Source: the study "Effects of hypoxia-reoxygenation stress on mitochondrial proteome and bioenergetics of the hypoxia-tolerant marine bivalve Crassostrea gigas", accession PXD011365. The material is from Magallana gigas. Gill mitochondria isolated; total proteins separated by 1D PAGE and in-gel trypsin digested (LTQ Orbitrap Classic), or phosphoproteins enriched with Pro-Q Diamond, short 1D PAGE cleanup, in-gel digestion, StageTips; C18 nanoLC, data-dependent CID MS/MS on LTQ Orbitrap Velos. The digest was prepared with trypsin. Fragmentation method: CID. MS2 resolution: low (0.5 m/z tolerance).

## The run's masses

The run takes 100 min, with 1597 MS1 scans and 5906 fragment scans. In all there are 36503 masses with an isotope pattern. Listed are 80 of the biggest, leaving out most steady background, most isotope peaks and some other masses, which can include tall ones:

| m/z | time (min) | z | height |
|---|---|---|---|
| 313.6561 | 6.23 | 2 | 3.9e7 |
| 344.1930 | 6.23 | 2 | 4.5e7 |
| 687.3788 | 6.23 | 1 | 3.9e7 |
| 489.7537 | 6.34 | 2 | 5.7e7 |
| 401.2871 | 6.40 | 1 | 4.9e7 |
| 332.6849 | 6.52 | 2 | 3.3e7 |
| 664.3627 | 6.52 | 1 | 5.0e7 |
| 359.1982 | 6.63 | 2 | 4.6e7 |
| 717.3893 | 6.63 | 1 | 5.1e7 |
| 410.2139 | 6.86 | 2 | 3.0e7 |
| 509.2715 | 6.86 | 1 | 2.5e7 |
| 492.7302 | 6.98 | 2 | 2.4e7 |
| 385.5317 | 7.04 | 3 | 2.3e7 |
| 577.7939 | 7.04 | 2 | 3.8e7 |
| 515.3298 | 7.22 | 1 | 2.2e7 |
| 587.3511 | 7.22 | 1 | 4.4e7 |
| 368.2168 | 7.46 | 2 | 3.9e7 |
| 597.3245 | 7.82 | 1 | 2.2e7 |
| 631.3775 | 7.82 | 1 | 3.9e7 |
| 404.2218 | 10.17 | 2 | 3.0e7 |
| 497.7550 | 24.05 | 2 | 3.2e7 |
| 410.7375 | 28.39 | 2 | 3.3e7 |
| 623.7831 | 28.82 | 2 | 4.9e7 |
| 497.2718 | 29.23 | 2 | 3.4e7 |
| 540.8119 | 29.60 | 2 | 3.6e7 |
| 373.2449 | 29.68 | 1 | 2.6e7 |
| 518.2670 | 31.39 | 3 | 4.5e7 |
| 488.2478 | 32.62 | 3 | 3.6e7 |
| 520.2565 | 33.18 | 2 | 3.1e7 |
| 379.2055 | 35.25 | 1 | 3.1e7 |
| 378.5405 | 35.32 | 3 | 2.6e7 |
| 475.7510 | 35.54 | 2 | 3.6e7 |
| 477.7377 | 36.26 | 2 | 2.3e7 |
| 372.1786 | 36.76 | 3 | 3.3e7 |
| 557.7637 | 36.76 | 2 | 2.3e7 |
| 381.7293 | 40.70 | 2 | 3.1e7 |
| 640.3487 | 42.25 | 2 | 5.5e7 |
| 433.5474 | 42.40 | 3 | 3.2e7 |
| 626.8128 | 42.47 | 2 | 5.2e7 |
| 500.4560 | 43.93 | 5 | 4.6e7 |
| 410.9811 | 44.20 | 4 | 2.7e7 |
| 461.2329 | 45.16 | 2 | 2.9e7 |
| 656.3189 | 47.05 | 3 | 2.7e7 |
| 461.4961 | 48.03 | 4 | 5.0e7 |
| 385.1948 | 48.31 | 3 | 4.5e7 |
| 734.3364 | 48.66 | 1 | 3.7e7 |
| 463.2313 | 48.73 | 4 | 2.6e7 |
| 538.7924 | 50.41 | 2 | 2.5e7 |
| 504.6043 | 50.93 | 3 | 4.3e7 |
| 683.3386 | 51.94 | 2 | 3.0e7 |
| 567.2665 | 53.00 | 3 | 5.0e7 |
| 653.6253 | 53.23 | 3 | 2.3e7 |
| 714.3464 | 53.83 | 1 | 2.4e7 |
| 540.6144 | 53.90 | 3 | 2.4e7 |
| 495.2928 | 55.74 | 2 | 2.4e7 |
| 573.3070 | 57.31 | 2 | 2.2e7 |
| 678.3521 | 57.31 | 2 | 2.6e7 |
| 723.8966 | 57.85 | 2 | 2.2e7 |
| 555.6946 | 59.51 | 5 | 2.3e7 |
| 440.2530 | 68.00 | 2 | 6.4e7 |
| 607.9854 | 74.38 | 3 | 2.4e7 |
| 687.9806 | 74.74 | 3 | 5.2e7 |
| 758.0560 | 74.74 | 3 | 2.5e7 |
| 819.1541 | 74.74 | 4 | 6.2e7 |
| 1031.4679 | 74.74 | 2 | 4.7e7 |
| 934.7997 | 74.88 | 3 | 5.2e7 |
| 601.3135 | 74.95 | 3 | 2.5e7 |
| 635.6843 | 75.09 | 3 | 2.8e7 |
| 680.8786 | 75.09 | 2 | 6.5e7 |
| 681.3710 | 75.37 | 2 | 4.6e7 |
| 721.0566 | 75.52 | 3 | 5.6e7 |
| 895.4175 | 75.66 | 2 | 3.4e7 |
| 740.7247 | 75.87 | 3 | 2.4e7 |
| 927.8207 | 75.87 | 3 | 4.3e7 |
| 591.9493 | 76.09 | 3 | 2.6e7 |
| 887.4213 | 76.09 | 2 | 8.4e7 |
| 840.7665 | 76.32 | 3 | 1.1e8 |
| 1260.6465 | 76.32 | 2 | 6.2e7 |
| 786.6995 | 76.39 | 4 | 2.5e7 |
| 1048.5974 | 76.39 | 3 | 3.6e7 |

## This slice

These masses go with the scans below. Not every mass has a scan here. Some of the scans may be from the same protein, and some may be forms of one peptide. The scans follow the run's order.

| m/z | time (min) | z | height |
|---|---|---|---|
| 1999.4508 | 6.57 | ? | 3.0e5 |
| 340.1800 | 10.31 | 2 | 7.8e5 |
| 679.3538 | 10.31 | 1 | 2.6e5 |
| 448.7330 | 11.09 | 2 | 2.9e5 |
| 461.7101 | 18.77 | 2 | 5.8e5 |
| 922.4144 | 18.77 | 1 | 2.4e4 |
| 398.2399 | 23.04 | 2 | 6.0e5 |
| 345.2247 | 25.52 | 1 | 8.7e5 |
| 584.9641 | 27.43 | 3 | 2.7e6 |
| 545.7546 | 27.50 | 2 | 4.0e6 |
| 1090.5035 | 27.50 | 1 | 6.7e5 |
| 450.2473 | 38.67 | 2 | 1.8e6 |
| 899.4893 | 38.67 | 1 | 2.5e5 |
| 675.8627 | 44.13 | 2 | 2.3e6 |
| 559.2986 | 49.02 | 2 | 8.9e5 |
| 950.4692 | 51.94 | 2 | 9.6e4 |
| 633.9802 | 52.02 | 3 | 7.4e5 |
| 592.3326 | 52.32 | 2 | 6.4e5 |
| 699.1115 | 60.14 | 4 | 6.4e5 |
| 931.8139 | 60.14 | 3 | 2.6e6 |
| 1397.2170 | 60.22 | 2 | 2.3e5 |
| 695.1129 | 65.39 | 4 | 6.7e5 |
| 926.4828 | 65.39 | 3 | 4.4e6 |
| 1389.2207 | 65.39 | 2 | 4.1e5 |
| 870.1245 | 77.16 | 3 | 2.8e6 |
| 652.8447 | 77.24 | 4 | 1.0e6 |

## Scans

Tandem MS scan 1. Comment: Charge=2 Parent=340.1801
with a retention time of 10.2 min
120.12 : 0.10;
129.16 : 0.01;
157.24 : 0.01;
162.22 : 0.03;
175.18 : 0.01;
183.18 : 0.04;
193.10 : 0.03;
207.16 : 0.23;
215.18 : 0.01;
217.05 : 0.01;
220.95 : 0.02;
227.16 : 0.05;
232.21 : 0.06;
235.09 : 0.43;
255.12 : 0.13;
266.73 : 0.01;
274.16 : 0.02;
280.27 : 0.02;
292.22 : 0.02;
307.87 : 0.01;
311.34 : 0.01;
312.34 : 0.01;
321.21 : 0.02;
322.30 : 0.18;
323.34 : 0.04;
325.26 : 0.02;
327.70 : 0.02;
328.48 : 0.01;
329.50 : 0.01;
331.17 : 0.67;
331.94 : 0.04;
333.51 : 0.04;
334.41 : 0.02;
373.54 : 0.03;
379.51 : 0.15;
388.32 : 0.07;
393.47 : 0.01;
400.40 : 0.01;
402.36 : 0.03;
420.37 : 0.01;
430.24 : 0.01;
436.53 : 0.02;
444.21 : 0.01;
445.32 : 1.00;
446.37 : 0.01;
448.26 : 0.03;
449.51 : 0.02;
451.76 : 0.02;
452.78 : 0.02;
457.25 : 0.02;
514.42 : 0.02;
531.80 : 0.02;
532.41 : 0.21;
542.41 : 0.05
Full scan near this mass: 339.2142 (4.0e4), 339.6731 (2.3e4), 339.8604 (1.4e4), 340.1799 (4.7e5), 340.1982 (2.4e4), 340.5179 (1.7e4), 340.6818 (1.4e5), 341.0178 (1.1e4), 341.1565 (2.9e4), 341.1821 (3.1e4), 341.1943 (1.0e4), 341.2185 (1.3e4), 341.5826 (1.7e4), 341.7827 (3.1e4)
Ion assignments:
- y5, 445.32
- b2, 235.09
- a2, 207.16
- y6, 532.41
- y4, 388.32
- y2, 232.21
- b5, 448.26
- b3-H2O, 274.16
- a4, 321.21
- y5 13C, 446.37
Potential peptides:
1) FSGGVGR [0.99]

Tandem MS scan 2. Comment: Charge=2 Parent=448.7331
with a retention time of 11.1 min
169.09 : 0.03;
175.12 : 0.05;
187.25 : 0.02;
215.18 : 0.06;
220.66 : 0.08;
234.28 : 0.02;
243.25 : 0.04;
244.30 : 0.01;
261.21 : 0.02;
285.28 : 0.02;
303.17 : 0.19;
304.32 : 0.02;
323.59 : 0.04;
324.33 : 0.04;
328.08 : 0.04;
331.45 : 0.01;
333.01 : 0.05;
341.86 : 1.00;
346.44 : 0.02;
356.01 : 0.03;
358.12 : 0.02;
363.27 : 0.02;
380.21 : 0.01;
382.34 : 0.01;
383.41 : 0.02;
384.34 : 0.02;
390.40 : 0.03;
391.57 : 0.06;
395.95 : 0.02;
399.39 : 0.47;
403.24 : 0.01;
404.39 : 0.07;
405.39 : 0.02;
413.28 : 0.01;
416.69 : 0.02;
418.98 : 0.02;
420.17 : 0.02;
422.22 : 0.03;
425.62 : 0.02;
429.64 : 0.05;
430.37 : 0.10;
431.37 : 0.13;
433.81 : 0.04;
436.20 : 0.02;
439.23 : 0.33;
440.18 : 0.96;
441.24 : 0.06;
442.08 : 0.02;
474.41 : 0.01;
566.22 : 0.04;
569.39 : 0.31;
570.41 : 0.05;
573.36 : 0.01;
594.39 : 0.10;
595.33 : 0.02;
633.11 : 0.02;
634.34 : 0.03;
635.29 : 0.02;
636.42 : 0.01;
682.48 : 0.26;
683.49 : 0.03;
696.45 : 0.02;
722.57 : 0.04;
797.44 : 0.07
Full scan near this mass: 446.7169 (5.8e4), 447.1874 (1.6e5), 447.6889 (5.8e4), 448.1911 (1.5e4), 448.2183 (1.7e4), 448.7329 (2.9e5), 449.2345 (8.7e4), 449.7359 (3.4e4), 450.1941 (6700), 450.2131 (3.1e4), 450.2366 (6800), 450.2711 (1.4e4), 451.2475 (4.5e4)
Ion assignments:
- y5^2+, 341.86
- y6^2+, 399.39
- y4, 569.39
- y5, 682.48
- y2, 303.17
- b5, 594.39
- y6, 797.44
- b2, 215.18
- y1, 175.12
- y4 13C, 570.41
- b6, 722.57
- y5 13C, 683.49
- y3-H2O, 422.22
- a2, 187.25
- b5 13C, 595.33
Potential peptides:
1) VDLEHQR [0.99]

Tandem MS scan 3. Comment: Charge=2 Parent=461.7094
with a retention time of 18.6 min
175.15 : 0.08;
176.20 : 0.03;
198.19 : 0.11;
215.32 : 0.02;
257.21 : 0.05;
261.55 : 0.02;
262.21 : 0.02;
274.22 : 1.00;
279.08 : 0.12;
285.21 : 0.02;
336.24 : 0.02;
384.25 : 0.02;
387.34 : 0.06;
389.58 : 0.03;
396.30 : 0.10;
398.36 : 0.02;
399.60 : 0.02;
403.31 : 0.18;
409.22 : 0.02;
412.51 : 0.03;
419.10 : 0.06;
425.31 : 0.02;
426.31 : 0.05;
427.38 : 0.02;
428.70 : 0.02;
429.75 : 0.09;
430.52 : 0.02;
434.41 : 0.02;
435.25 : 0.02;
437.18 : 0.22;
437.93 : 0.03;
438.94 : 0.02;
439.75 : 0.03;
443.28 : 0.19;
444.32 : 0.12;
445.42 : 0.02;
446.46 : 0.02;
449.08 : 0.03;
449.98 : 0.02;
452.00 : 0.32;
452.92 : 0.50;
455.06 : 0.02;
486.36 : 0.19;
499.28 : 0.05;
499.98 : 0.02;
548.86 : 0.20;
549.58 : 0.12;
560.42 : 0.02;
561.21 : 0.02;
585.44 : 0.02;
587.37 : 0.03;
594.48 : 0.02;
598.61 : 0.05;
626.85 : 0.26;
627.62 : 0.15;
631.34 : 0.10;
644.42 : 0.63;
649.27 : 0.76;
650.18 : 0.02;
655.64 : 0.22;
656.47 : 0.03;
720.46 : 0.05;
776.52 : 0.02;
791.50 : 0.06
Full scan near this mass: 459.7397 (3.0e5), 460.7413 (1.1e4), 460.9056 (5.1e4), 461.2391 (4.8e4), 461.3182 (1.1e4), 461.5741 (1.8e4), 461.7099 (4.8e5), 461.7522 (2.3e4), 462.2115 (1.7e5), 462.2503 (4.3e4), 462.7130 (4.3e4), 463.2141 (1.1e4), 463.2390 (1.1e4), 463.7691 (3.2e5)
Ion assignments:
- y2, 274.22
- b6, 649.27
- y6, 644.42
- precursor-H2O^2+, 452.92
- b4, 437.18
- y4, 486.36
- b2, 279.08
- b6-H2O, 631.34
- y7^2+, 396.30
- y1, 175.15
- b4-H2O, 419.10
- y7, 791.50
- y2-NH3, 257.21
- y5, 587.37
- b3, 336.24
- b6 13C, 650.18
Potential peptides:
1) MM[Oxidation]GTPDVR [0.98]

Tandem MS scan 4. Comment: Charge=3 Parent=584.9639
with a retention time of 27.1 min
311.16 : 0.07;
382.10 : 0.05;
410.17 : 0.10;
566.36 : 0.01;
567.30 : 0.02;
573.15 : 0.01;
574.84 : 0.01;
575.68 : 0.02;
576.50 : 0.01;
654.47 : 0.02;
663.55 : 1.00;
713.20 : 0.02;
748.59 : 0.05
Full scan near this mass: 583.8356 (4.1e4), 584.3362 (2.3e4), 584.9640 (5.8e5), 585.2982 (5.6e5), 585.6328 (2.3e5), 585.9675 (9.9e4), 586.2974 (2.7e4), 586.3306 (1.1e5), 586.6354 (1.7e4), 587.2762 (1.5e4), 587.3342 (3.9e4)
Ion assignments:
- y12^2+, 663.55
- b4-H2O or y11^3+, 410.17
- b3-H2O, 311.16
- y14^2+, 748.59
- y13^2+, 713.20
Potential peptides:
1) EQAVPRPGTTEDEPVK [0.60]

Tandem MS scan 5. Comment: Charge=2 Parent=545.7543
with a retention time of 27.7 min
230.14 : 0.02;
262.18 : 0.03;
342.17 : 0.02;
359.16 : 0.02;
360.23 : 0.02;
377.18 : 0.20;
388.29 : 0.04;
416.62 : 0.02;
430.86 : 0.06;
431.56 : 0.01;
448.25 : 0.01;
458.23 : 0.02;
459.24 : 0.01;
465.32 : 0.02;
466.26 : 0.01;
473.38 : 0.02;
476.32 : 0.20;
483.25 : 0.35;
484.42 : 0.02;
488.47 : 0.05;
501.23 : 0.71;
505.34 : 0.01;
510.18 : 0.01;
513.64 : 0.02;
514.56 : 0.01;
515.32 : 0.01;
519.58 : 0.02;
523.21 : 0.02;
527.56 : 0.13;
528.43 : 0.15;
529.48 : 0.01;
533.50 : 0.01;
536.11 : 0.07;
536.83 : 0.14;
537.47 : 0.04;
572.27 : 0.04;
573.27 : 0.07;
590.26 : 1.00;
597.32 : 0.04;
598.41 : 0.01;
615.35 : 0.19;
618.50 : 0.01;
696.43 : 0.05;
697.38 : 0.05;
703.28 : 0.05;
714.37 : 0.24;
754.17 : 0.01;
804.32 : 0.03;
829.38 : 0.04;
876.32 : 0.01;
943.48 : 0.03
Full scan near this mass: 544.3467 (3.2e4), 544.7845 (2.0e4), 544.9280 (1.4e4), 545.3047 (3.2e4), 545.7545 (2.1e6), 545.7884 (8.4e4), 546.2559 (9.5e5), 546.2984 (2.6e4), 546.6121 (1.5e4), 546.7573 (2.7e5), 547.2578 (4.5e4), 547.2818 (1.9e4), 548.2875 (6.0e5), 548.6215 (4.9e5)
Ion assignments:
- y5, 590.26
- b5, 501.23
- b5-H2O, 483.25
- b7, 714.37
- y4, 476.32
- y3, 377.18
- b6, 615.35
- precursor-H2O^2+, 536.83
- y5-NH3, 573.27
- b7-NH3, 697.38
- y6, 703.28
- b7-H2O, 696.43
- b6-H2O, 597.32
- b8, 829.38
- b4, 388.29
- y5-H2O, 572.27
- y7, 804.32
- b9, 943.48
- y2, 262.18
- a5, 473.38
- y3-H2O, 359.16
- b5-H2O 13C, 484.42
Potential peptides:
1) GTQTINVDNE [0.99]

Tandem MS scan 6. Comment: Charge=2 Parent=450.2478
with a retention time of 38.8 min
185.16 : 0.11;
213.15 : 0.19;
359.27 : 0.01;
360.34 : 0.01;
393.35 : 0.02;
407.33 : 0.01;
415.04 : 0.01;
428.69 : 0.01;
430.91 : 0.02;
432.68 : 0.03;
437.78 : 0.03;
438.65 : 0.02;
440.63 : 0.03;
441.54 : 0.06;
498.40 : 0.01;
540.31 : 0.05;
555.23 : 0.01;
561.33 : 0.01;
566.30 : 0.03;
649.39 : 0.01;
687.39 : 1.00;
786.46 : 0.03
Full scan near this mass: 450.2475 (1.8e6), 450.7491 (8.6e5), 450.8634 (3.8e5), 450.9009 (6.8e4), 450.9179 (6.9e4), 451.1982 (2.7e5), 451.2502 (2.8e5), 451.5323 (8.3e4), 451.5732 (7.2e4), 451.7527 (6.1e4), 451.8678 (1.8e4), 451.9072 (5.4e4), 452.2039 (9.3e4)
Ion assignments:
- y5, 687.39
- b2, 213.15
- a2, 185.16
- precursor-H2O^2+, 441.54
- y4, 540.31
- y6, 786.46
Potential peptides:
1) IVFYTEK [0.98]

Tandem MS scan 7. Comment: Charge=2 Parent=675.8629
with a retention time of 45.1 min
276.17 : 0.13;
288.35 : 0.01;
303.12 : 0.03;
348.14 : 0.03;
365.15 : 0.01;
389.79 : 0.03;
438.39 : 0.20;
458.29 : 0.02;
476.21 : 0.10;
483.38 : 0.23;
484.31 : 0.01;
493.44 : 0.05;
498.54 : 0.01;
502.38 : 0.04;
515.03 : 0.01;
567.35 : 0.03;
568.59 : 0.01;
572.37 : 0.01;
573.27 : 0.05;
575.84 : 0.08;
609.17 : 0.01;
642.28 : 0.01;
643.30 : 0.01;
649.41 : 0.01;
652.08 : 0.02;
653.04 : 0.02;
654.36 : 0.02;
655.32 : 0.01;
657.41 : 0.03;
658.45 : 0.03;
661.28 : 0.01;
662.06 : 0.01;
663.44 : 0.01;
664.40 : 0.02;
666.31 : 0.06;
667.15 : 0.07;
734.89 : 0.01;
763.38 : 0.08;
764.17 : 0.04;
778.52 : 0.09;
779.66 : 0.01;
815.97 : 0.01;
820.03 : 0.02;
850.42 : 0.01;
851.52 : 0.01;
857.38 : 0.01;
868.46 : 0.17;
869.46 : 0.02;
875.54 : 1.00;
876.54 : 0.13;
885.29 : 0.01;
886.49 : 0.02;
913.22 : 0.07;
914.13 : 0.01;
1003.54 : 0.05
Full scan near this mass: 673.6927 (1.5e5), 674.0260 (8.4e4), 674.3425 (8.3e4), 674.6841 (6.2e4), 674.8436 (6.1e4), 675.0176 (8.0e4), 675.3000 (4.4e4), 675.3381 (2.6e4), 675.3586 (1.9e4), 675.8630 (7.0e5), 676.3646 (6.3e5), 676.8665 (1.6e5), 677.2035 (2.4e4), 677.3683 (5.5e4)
Ion assignments:
- y8, 875.54
- y8^2+, 438.39
- y8 13C, 876.54
- b4, 476.21
- y7, 778.52
- y10^2+, 575.84
- b5, 573.27
- y9, 1003.54
- y9^2+, 502.38
- y7^2+, 389.79
- b3, 348.14
- b4-H2O, 458.29
- a9, 886.49
- y7 13C, 779.66
Potential peptides:
1) LSFKPNGIGFDR [0.99]

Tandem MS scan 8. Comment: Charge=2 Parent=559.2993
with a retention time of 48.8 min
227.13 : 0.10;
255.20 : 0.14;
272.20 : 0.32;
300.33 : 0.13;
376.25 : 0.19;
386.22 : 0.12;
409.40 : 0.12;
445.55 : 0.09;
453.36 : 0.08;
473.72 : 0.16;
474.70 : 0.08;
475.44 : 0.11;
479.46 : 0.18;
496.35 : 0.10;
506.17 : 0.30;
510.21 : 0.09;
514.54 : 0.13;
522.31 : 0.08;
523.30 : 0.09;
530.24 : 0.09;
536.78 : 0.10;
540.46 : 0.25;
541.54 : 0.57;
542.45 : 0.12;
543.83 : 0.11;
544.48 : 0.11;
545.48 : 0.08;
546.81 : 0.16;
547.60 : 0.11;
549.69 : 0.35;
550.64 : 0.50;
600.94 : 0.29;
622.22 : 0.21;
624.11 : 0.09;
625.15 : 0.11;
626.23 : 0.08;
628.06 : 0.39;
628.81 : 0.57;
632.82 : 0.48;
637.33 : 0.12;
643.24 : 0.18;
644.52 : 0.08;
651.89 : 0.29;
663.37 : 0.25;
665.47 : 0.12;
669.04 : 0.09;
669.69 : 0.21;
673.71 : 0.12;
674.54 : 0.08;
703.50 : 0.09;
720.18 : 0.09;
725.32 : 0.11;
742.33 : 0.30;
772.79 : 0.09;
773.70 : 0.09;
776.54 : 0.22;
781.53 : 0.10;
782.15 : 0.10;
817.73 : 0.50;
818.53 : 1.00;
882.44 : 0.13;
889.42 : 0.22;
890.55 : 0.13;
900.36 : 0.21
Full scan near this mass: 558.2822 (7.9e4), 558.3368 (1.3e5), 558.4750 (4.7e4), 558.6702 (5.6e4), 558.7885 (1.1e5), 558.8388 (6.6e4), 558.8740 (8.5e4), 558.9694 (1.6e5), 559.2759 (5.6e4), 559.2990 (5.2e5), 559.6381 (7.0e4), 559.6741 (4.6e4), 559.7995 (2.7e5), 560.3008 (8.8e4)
Ion assignments:
- y8, 818.53
- precursor-H2O^2+, 550.64
- a2, 272.20
- b6, 742.33
- b8, 900.36
- y4, 376.25
- b5, 643.24
- b8-H2O, 882.44
- y7, 703.50
Potential peptides:
1) WIDEVVGTKA [0.99]

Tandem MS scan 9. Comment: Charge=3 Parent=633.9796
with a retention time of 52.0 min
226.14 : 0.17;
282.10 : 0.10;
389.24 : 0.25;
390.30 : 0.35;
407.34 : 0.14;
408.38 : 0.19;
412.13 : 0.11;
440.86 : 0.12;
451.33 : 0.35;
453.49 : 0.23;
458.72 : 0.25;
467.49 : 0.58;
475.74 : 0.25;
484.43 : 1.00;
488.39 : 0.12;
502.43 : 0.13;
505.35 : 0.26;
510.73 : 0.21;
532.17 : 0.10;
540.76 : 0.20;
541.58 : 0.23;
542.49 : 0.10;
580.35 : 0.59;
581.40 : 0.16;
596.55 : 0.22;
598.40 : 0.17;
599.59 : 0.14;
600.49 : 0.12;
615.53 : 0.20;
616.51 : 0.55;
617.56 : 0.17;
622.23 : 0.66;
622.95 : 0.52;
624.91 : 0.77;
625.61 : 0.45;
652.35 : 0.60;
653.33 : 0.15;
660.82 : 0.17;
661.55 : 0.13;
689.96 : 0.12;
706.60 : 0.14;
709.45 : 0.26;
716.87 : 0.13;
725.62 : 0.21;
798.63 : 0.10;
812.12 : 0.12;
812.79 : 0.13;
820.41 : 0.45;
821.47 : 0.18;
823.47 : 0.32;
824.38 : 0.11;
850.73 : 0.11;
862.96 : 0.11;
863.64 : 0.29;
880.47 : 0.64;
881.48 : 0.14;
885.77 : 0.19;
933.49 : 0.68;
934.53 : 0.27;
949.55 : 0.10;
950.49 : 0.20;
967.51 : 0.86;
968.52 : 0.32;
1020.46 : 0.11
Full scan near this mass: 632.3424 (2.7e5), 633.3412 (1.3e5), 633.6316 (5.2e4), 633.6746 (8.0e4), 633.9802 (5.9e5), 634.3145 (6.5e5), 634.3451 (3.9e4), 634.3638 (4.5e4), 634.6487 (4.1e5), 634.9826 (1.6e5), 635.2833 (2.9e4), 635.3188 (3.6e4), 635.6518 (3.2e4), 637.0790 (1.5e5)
Ion assignments:
- y8^2+, 484.43
- y8, 967.51
- y11^2+, 624.91
- b8, 933.49
- y7, 880.47
- b5, 652.35
- y4, 580.35
- b8^2+, 467.49
- b7, 820.41
- y3, 451.33
- y8 13C, 968.52
- y6, 823.47
- b15^2+, 863.64
- b8 13C, 934.53
- y5, 709.45
- b11^2+, 596.55
- b13^2+, 725.62
- y9^2+, 540.76
- y8-NH3, 950.49
- b7 13C, 821.47
- b12^2+, 660.82
- y4 13C, 581.40
- b5 13C, 653.33
- y7 13C, 881.48
- y12^2+, 706.60
- y7^2+, 440.86
- y6 13C, 824.38
Potential peptides:
1) FKVNYPAISGNEEFER [0.99]

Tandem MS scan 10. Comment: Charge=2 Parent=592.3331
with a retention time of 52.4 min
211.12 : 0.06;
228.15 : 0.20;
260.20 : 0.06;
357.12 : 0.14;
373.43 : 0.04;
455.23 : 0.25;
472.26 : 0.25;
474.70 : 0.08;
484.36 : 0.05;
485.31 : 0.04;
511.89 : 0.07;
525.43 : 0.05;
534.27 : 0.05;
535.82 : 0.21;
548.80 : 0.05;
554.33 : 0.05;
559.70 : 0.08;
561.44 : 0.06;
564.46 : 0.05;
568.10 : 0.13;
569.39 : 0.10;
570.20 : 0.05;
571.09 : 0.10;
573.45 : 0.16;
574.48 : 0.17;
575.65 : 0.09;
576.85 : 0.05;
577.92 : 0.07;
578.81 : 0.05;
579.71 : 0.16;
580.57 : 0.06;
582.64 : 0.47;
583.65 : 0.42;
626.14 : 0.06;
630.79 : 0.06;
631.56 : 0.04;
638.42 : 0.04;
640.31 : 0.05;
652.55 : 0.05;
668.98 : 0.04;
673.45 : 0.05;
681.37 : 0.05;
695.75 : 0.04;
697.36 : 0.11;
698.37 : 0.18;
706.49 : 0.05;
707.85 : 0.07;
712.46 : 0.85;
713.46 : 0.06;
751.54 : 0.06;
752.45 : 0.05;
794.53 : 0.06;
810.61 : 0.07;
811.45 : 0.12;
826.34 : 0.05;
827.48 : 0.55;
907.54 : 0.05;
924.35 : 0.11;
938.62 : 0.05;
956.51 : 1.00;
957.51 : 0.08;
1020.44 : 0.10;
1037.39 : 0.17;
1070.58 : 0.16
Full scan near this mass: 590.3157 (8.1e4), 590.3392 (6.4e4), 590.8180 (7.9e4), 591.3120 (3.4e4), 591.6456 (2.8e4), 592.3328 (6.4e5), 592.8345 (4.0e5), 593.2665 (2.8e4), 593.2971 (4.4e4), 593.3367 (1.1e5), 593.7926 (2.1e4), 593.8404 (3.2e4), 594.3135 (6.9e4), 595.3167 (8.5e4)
Ion assignments:
- y8, 956.51
- y6, 712.46
- y7, 827.48
- b4, 472.26
- b4-NH3, 455.23
- y9^2+, 535.82
- b2, 228.15
- b6, 698.37
- b9, 1037.39
- y9, 1070.58
- b3, 357.12
- b7, 811.45
- b8, 924.35
- b5, 569.39
- b9-NH3, 1020.44
- y8 13C, 957.51
- y2, 260.20
- y6 13C, 713.46
- b2-NH3, 211.12
- b8-NH3, 907.54
- b6-NH3, 681.37
- y8-H2O, 938.62
- y3, 373.43
Potential peptides:
1) INEDPELLLK [0.99]

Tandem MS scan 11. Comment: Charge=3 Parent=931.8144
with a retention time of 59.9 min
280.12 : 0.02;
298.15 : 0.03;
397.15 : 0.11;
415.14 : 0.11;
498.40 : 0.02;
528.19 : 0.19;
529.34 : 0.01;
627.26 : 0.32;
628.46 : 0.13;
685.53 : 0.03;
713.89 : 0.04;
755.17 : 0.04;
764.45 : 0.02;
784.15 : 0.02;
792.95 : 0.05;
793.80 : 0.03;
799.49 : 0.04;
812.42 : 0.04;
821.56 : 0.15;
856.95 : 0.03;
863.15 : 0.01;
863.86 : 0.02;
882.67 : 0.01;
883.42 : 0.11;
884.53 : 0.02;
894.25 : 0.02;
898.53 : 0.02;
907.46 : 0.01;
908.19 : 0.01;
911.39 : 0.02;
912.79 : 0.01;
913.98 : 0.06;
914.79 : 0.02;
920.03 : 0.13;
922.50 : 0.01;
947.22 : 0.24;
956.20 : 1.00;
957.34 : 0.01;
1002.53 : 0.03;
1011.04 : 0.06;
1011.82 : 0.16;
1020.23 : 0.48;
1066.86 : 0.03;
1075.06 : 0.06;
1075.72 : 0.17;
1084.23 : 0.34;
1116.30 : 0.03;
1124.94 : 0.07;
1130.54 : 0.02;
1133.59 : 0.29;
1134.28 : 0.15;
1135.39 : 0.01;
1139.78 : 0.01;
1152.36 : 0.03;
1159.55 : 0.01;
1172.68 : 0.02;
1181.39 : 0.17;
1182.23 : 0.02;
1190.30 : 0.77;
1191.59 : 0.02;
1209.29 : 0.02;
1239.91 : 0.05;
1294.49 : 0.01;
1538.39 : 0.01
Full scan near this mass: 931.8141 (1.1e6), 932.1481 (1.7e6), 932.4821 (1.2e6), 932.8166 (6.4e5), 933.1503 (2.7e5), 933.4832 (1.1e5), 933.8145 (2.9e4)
Ion assignments:
- y19^2+, 956.20
- y23^2+, 1190.30
- y20^2+, 1020.23
- y21^2+, 1084.23
- b6, 627.26
- y22^2+, 1133.59
- y19-H2O^2+ or y19-NH3^2+, 947.22
- b5, 528.19
- y21-NH3^2+, 1075.72
- y16^2+, 821.56
- b6 13C, 628.46
- b8, 883.42
- b4, 415.14
- b4-H2O, 397.15
- y21-H2O^2+, 1075.06
- y20-H2O^2+, 1011.04
- y15^2+, 792.95
- y13^2+, 713.89
- y7, 799.49
- y16-H2O^2+, 812.42
- b3-H2O, 298.15
- y17^2+, 856.95
- y12^2+, 685.53
- b12-H2O, 1191.59
- y14^2+, 764.45
- y26^3+, 894.25
- b8 13C, 884.53
- b5 13C, 529.34
Potential peptides:
1) [Acetyl]-ATTVIVQQPTAGGTGNPLM[Oxidation]VSTIEGHR [0.99]

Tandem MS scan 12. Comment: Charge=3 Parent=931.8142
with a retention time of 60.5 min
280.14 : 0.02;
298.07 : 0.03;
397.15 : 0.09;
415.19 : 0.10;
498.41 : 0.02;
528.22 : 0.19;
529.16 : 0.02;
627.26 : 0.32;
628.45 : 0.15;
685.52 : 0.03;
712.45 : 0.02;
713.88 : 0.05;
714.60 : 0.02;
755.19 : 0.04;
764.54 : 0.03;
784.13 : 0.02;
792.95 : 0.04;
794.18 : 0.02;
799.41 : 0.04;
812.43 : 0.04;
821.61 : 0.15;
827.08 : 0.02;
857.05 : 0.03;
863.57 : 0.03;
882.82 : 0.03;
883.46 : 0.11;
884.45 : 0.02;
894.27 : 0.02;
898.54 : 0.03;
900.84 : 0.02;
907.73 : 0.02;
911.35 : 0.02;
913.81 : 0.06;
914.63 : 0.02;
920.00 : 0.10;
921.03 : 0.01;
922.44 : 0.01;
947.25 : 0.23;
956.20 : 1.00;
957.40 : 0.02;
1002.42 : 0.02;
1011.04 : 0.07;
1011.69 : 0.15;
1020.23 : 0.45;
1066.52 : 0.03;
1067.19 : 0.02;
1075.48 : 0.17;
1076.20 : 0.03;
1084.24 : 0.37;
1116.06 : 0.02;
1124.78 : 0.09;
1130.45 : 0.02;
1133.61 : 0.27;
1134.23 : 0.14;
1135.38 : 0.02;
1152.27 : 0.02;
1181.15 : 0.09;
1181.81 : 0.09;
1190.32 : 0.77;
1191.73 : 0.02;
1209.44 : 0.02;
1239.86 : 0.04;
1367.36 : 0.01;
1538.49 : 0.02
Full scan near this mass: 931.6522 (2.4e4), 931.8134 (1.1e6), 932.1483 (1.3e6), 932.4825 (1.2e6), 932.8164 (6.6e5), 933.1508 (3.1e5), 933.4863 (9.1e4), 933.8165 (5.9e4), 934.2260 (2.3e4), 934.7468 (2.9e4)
Same precursor as scan 11. Recurring here: scan 11's y16^2+, y17^2+, y19^2+, y20^2+, y21^2+, y22^2+, y23^2+ and y26^3+.
Ion assignments:
- y19^2+, 956.20
- y23^2+, 1190.32
- y20^2+, 1020.23
- y21^2+, 1084.24
- b6, 627.26
- y22^2+, 1133.61
- y19-H2O^2+ or y19-NH3^2+, 947.25
- b5, 528.22
- y21-NH3^2+ or y21-H2O^2+, 1075.48
- y16^2+, 821.61
- b6 13C, 628.45
- b8, 883.46
- b4, 415.19
- b4-H2O, 397.15
- y23-H2O^2+, 1181.15
- y22-H2O^2+, 1124.78
- y20-H2O^2+, 1011.04
- y13^2+, 713.88
- y7, 799.41
- y15^2+, 792.95
- y24^2+, 1239.86
- y16-H2O^2+, 812.43
- y17^2+, 857.05
- y12^2+, 685.52
- b3-H2O, 298.07
- y14^2+, 764.54
- b8 13C, 884.45
- y26^3+, 894.27
- b5 13C, 529.16
Potential peptides:
1) [Acetyl]-ATTVIVQQPTAGGTGNPLM[Oxidation]VSTIEGHR [0.99]

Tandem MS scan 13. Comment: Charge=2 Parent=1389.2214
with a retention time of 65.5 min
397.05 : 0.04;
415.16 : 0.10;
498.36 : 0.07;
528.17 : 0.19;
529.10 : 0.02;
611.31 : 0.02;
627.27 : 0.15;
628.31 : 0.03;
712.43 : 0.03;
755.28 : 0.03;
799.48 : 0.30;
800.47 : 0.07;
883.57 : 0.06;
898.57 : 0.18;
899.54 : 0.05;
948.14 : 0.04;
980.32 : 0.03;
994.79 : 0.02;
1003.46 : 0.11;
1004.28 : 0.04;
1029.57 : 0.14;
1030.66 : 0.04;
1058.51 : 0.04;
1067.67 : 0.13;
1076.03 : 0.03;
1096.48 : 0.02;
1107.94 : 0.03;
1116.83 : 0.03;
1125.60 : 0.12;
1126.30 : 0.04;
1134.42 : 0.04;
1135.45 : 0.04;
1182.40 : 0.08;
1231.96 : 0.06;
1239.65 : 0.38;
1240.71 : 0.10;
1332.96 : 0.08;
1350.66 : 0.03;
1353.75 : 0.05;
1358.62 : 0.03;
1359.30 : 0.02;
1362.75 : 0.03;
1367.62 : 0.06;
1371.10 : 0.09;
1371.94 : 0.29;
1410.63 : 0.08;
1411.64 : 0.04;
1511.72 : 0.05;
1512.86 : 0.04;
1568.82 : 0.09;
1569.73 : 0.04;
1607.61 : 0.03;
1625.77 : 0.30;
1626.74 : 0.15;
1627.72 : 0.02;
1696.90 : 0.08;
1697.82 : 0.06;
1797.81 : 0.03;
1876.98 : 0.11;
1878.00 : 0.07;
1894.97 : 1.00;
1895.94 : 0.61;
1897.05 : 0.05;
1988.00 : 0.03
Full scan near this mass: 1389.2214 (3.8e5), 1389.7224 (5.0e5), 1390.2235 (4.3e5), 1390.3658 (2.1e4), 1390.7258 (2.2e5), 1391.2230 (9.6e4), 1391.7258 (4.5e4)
Relative to scan 12, this peptide measures about 15.99 Da lighter. Shared peaks include scan 12's b4, b5, b6, b8 and y7. Moved by the same mass, divided by the ion's charge: that scan's y19^2+ to 948.14, y21^2+ to 1076.03, y23^2+ to 1182.40, y24^2+ to 1231.96.
Ion assignments:
- y19, 1894.97
- y19 13C, 1895.94
- y11, 1239.65
- y7, 799.48
- y16, 1625.77
- b5, 528.17
- y8, 898.57
- y16 13C, 1626.74
- b6, 627.27
- y9, 1029.57
- y10-NH3 or y22^2+, 1125.60
- y19-H2O, 1876.98
- y11 13C, 1240.71
- b4, 415.16
- y15, 1568.82
- y13, 1410.63
- y26^2+, 1332.96
- y17, 1696.90
- y23^2+, 1182.40
- y4, 498.36
- y7 13C, 800.47
- b14, 1367.62
- b8, 883.57
- y17 13C, 1697.82
- y24^2+, 1231.96
- y14, 1511.72
- y12, 1353.75
- y19^2+, 948.14
- y13 13C, 1411.64
- b11-NH3, 1135.45
- b4-H2O, 397.05
- y9 13C, 1030.66
- y15 13C, 1569.73
- y14 13C, 1512.86
- y18, 1797.81
- y21^2+, 1076.03
- b6 13C, 628.31
- b7, 755.28
- y6, 712.43
- b14-NH3, 1350.66
- y5, 611.31
- b5 13C, 529.10
Potential peptides:
1) [Acetyl]-ATTVIVQQPTAGGTGNPLMVSTIEGHR [0.99]

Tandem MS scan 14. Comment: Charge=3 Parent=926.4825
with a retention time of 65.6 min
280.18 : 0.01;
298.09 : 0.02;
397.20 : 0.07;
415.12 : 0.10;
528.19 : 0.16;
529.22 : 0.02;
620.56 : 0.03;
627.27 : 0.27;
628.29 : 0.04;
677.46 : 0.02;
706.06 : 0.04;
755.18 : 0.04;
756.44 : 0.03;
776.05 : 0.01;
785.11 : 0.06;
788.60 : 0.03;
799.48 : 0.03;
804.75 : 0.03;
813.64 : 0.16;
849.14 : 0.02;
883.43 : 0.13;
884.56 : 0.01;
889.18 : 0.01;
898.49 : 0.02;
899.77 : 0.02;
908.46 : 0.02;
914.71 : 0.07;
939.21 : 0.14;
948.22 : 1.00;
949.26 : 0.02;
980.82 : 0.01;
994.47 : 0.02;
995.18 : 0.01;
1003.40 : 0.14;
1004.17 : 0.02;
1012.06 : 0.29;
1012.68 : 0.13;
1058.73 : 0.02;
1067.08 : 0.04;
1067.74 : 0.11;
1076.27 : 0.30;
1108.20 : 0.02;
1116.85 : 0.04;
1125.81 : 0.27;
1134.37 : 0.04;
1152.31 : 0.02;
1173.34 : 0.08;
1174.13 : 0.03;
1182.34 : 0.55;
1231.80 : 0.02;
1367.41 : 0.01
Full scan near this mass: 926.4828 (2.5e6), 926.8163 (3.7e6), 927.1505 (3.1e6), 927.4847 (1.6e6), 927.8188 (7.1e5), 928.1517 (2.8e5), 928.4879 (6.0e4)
Same neutral mass as scan 13, at another charge and at about the same time. Shared peaks include scan 13's b6, b8, y7, y8, y19^2+, y21^2+, y23^2+ and y24^2+.
Ion assignments:
- y19^2+, 948.22
- y23^2+, 1182.34
- y21^2+, 1076.27
- y20^2+, 1012.06
- b6, 627.27
- y22^2+, 1125.81
- y16^2+, 813.64
- b5, 528.19
- y19-H2O^2+ or y19-NH3^2+, 939.21
- y20-NH3^2+ or y20-H2O^2+, 1003.40
- b8, 883.43
- b4, 415.12
- y23-H2O^2+ or y23-NH3^2+, 1173.34
- b4-H2O, 397.20
- y15^2+, 785.11
- y21-H2O^2+, 1067.08
- b6 13C, 628.29
- y13^2+, 706.06
- y7, 799.48
- y14^2+, 756.44
- y23^3+, 788.60
- y8, 898.49
- b3-H2O, 298.09
- y12^2+, 677.46
- y24^2+, 1231.80
- b5 13C, 529.22
- b8 13C, 884.56
Potential peptides:
1) [Acetyl]-ATTVIVQQPTAGGTGNPLMVSTIEGHR [0.99]

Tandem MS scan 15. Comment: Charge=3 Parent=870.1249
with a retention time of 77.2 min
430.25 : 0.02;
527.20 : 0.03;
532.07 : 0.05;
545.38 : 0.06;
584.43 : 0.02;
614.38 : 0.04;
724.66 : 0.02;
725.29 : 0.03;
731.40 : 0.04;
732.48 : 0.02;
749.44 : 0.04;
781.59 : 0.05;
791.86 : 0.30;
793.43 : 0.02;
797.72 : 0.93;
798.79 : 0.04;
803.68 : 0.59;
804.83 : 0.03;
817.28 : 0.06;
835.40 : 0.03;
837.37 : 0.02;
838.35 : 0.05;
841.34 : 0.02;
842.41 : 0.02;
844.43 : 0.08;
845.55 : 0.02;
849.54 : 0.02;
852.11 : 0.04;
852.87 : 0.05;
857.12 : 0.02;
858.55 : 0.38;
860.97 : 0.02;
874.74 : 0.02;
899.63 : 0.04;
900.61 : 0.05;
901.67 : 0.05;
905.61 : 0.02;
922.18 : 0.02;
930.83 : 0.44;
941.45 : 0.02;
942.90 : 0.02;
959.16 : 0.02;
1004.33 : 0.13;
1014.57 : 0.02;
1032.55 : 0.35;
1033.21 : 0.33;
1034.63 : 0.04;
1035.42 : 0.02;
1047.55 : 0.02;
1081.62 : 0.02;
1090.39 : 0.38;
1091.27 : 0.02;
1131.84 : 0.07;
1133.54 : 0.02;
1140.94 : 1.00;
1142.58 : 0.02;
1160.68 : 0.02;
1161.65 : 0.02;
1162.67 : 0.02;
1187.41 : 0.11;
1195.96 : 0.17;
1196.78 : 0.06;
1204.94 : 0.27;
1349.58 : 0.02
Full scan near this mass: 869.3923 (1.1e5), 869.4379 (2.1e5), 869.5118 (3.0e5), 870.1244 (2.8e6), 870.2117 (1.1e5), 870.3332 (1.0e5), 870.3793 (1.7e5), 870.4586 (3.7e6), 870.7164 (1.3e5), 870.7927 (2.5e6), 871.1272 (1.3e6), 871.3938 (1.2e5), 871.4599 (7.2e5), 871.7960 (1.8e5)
Ion assignments:
- y21^2+, 1140.94
- y22^3+, 803.68
- y17^2+, 930.83
- y20^2+, 1090.39
- y19^2+, 1032.55
- y22^2+, 1204.94
- y22-H2O^2+ or y22-NH3^2+, 1195.96
- y18^2+, 1004.33
- b8-H2O, 844.43
- y15^2+, 817.28
- b5, 545.38
- y14^2+, 781.59
- b7-H2O, 731.40
- b7, 749.44
- y9, 1034.63
- y5, 614.38
- b5-H2O, 527.20
- b8-H2O 13C, 845.55
- b7-H2O 13C, 732.48
Potential peptides:
1) SLQTDGFLNAIVSEVESGFPKLEK [0.99]

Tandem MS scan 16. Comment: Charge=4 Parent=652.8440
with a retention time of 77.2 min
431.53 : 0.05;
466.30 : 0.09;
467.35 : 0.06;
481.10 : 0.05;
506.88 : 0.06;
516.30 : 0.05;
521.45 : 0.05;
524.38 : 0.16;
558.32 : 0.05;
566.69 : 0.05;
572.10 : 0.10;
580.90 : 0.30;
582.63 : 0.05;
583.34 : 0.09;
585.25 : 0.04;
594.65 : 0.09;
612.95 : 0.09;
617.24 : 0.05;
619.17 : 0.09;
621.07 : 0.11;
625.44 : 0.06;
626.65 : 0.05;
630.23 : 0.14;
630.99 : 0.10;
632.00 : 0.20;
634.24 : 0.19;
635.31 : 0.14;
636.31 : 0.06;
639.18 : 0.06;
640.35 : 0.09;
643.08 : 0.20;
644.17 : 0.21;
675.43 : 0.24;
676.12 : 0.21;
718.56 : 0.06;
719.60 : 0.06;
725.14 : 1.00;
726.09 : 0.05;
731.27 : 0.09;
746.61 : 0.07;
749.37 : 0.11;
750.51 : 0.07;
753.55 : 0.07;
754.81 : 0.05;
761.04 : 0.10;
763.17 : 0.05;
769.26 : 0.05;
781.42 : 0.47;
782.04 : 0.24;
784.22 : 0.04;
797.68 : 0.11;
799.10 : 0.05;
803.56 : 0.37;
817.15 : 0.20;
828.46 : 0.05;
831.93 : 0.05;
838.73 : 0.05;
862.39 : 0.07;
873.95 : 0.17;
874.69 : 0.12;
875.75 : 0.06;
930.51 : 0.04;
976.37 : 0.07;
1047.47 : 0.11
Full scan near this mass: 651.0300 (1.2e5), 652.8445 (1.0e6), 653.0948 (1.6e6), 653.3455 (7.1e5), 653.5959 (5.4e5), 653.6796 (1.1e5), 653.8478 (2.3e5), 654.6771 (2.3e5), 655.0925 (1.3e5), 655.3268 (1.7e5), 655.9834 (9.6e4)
The same neutral mass as scan 15, at another charge and at about the same time. The peaks in common include scan 15's b7, y14^2+, y15^2+, y17^2+ and y22^3+.
Ion assignments:
- y13^2+, 725.14
- y14^2+, 781.42
- y22^3+, 803.56
- b11^2+, 580.90
- y12^2+, 675.43
- y15^2+, 817.15
- y11^2+, 632.00
- y16^2+, 873.95
- b12^2+, 630.23
- b10, 1047.47
- b7, 749.37
- b7-H2O, 731.27
- b8, 862.39
- b9, 976.37
- b6-NH3, 585.25
- y17^2+, 930.51
Potential peptides:
1) SLQTDGFLNAIVSEVESGFPKLEK [0.90]

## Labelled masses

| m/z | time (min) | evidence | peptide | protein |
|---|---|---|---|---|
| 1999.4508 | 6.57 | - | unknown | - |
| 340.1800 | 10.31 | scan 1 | FSGGVGR | Large ribosomal subunit protein uL22 (A0A8W8HPW6) |
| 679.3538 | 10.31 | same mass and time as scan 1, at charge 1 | FSGGVGR | Large ribosomal subunit protein uL22 (A0A8W8HPW6) |
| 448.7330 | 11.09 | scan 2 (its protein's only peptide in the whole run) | VDLEHQR | small monomeric GTPase (A0A8W8ISZ4) (rests on one peptide) |
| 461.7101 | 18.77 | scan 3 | MM[Oxidation]GTPDVR | Large ribosomal subunit protein eL31 (A0A8W8L8K5) |
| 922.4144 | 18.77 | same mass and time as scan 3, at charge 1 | MM[Oxidation]GTPDVR | Large ribosomal subunit protein eL31 (A0A8W8L8K5) |
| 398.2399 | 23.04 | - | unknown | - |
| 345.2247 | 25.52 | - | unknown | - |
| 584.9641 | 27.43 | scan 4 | EQAVPRPGTTEDEPVK (uncertain) | Large ribosomal subunit protein uL22 (A0A8W8HPW6), if the peptide is right |
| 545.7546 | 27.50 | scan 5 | GTQTINVDNE | Large ribosomal subunit protein eL31 (A0A8W8L8K5) |
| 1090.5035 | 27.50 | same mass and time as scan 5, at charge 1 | GTQTINVDNE | Large ribosomal subunit protein eL31 (A0A8W8L8K5) |
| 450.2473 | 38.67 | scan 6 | IVFYTEK | HRAS-like suppressor (K1PHS2) |
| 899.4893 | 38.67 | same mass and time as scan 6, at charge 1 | IVFYTEK | HRAS-like suppressor (K1PHS2) |
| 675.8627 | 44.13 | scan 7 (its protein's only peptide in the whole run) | LSFKPNGIGFDR | Tripartite motif-containing protein 56 (K1RAL8) (rests on one peptide) |
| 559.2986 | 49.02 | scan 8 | WIDEVVGTKA | CutA-like protein (K1PHI7) |
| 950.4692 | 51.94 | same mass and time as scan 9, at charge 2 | FKVNYPAISGNEEFER | Microsomal glutathione S-transferase 2 (K1PPS9) |
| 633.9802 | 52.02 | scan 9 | FKVNYPAISGNEEFER | Microsomal glutathione S-transferase 2 (K1PPS9) |
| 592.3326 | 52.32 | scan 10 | INEDPELLLK | CutA-like protein (K1PHI7) |
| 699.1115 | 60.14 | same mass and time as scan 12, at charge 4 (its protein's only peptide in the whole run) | [Acetyl]-ATTVIVQQPTAGGTGNPLM[Oxidation]VSTIEGHR | Kinesin-like protein (K1QVV2) (rests on one peptide) |
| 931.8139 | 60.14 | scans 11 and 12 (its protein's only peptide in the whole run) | [Acetyl]-ATTVIVQQPTAGGTGNPLM[Oxidation]VSTIEGHR | Kinesin-like protein (K1QVV2) (rests on one peptide) |
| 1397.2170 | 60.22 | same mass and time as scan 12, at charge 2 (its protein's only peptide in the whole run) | [Acetyl]-ATTVIVQQPTAGGTGNPLM[Oxidation]VSTIEGHR | Kinesin-like protein (K1QVV2) (rests on one peptide) |
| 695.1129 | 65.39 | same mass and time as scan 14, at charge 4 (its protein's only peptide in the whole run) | [Acetyl]-ATTVIVQQPTAGGTGNPLMVSTIEGHR | Kinesin-like protein (K1QVV2) (rests on one peptide) |
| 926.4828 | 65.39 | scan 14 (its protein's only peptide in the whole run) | [Acetyl]-ATTVIVQQPTAGGTGNPLMVSTIEGHR | Kinesin-like protein (K1QVV2) (rests on one peptide) |
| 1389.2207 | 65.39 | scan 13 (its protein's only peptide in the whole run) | [Acetyl]-ATTVIVQQPTAGGTGNPLMVSTIEGHR | Kinesin-like protein (K1QVV2) (rests on one peptide) |
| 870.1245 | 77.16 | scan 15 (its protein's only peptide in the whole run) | SLQTDGFLNAIVSEVESGFPKLEK | GMP synthase (glutamine-hydrolyzing) (K1R7T0) (rests on one peptide) |
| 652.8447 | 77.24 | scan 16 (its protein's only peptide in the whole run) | SLQTDGFLNAIVSEVESGFPKLEK | GMP synthase (glutamine-hydrolyzing) (K1R7T0) (rests on one peptide) |

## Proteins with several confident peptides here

- Scans 3 and 5: 2 peptides of Large ribosomal subunit protein eL31 (A0A8W8L8K5, Magallana gigas). These scans cover residues 82-89 and 142-151 of its 151 residues.
- Scans 8 and 10: 2 peptides of CutA-like protein (CGI_10012900, K1PHI7, Magallana gigas). These scans cover residues 1155-1164 and 1205-1214 of its 1214 residues.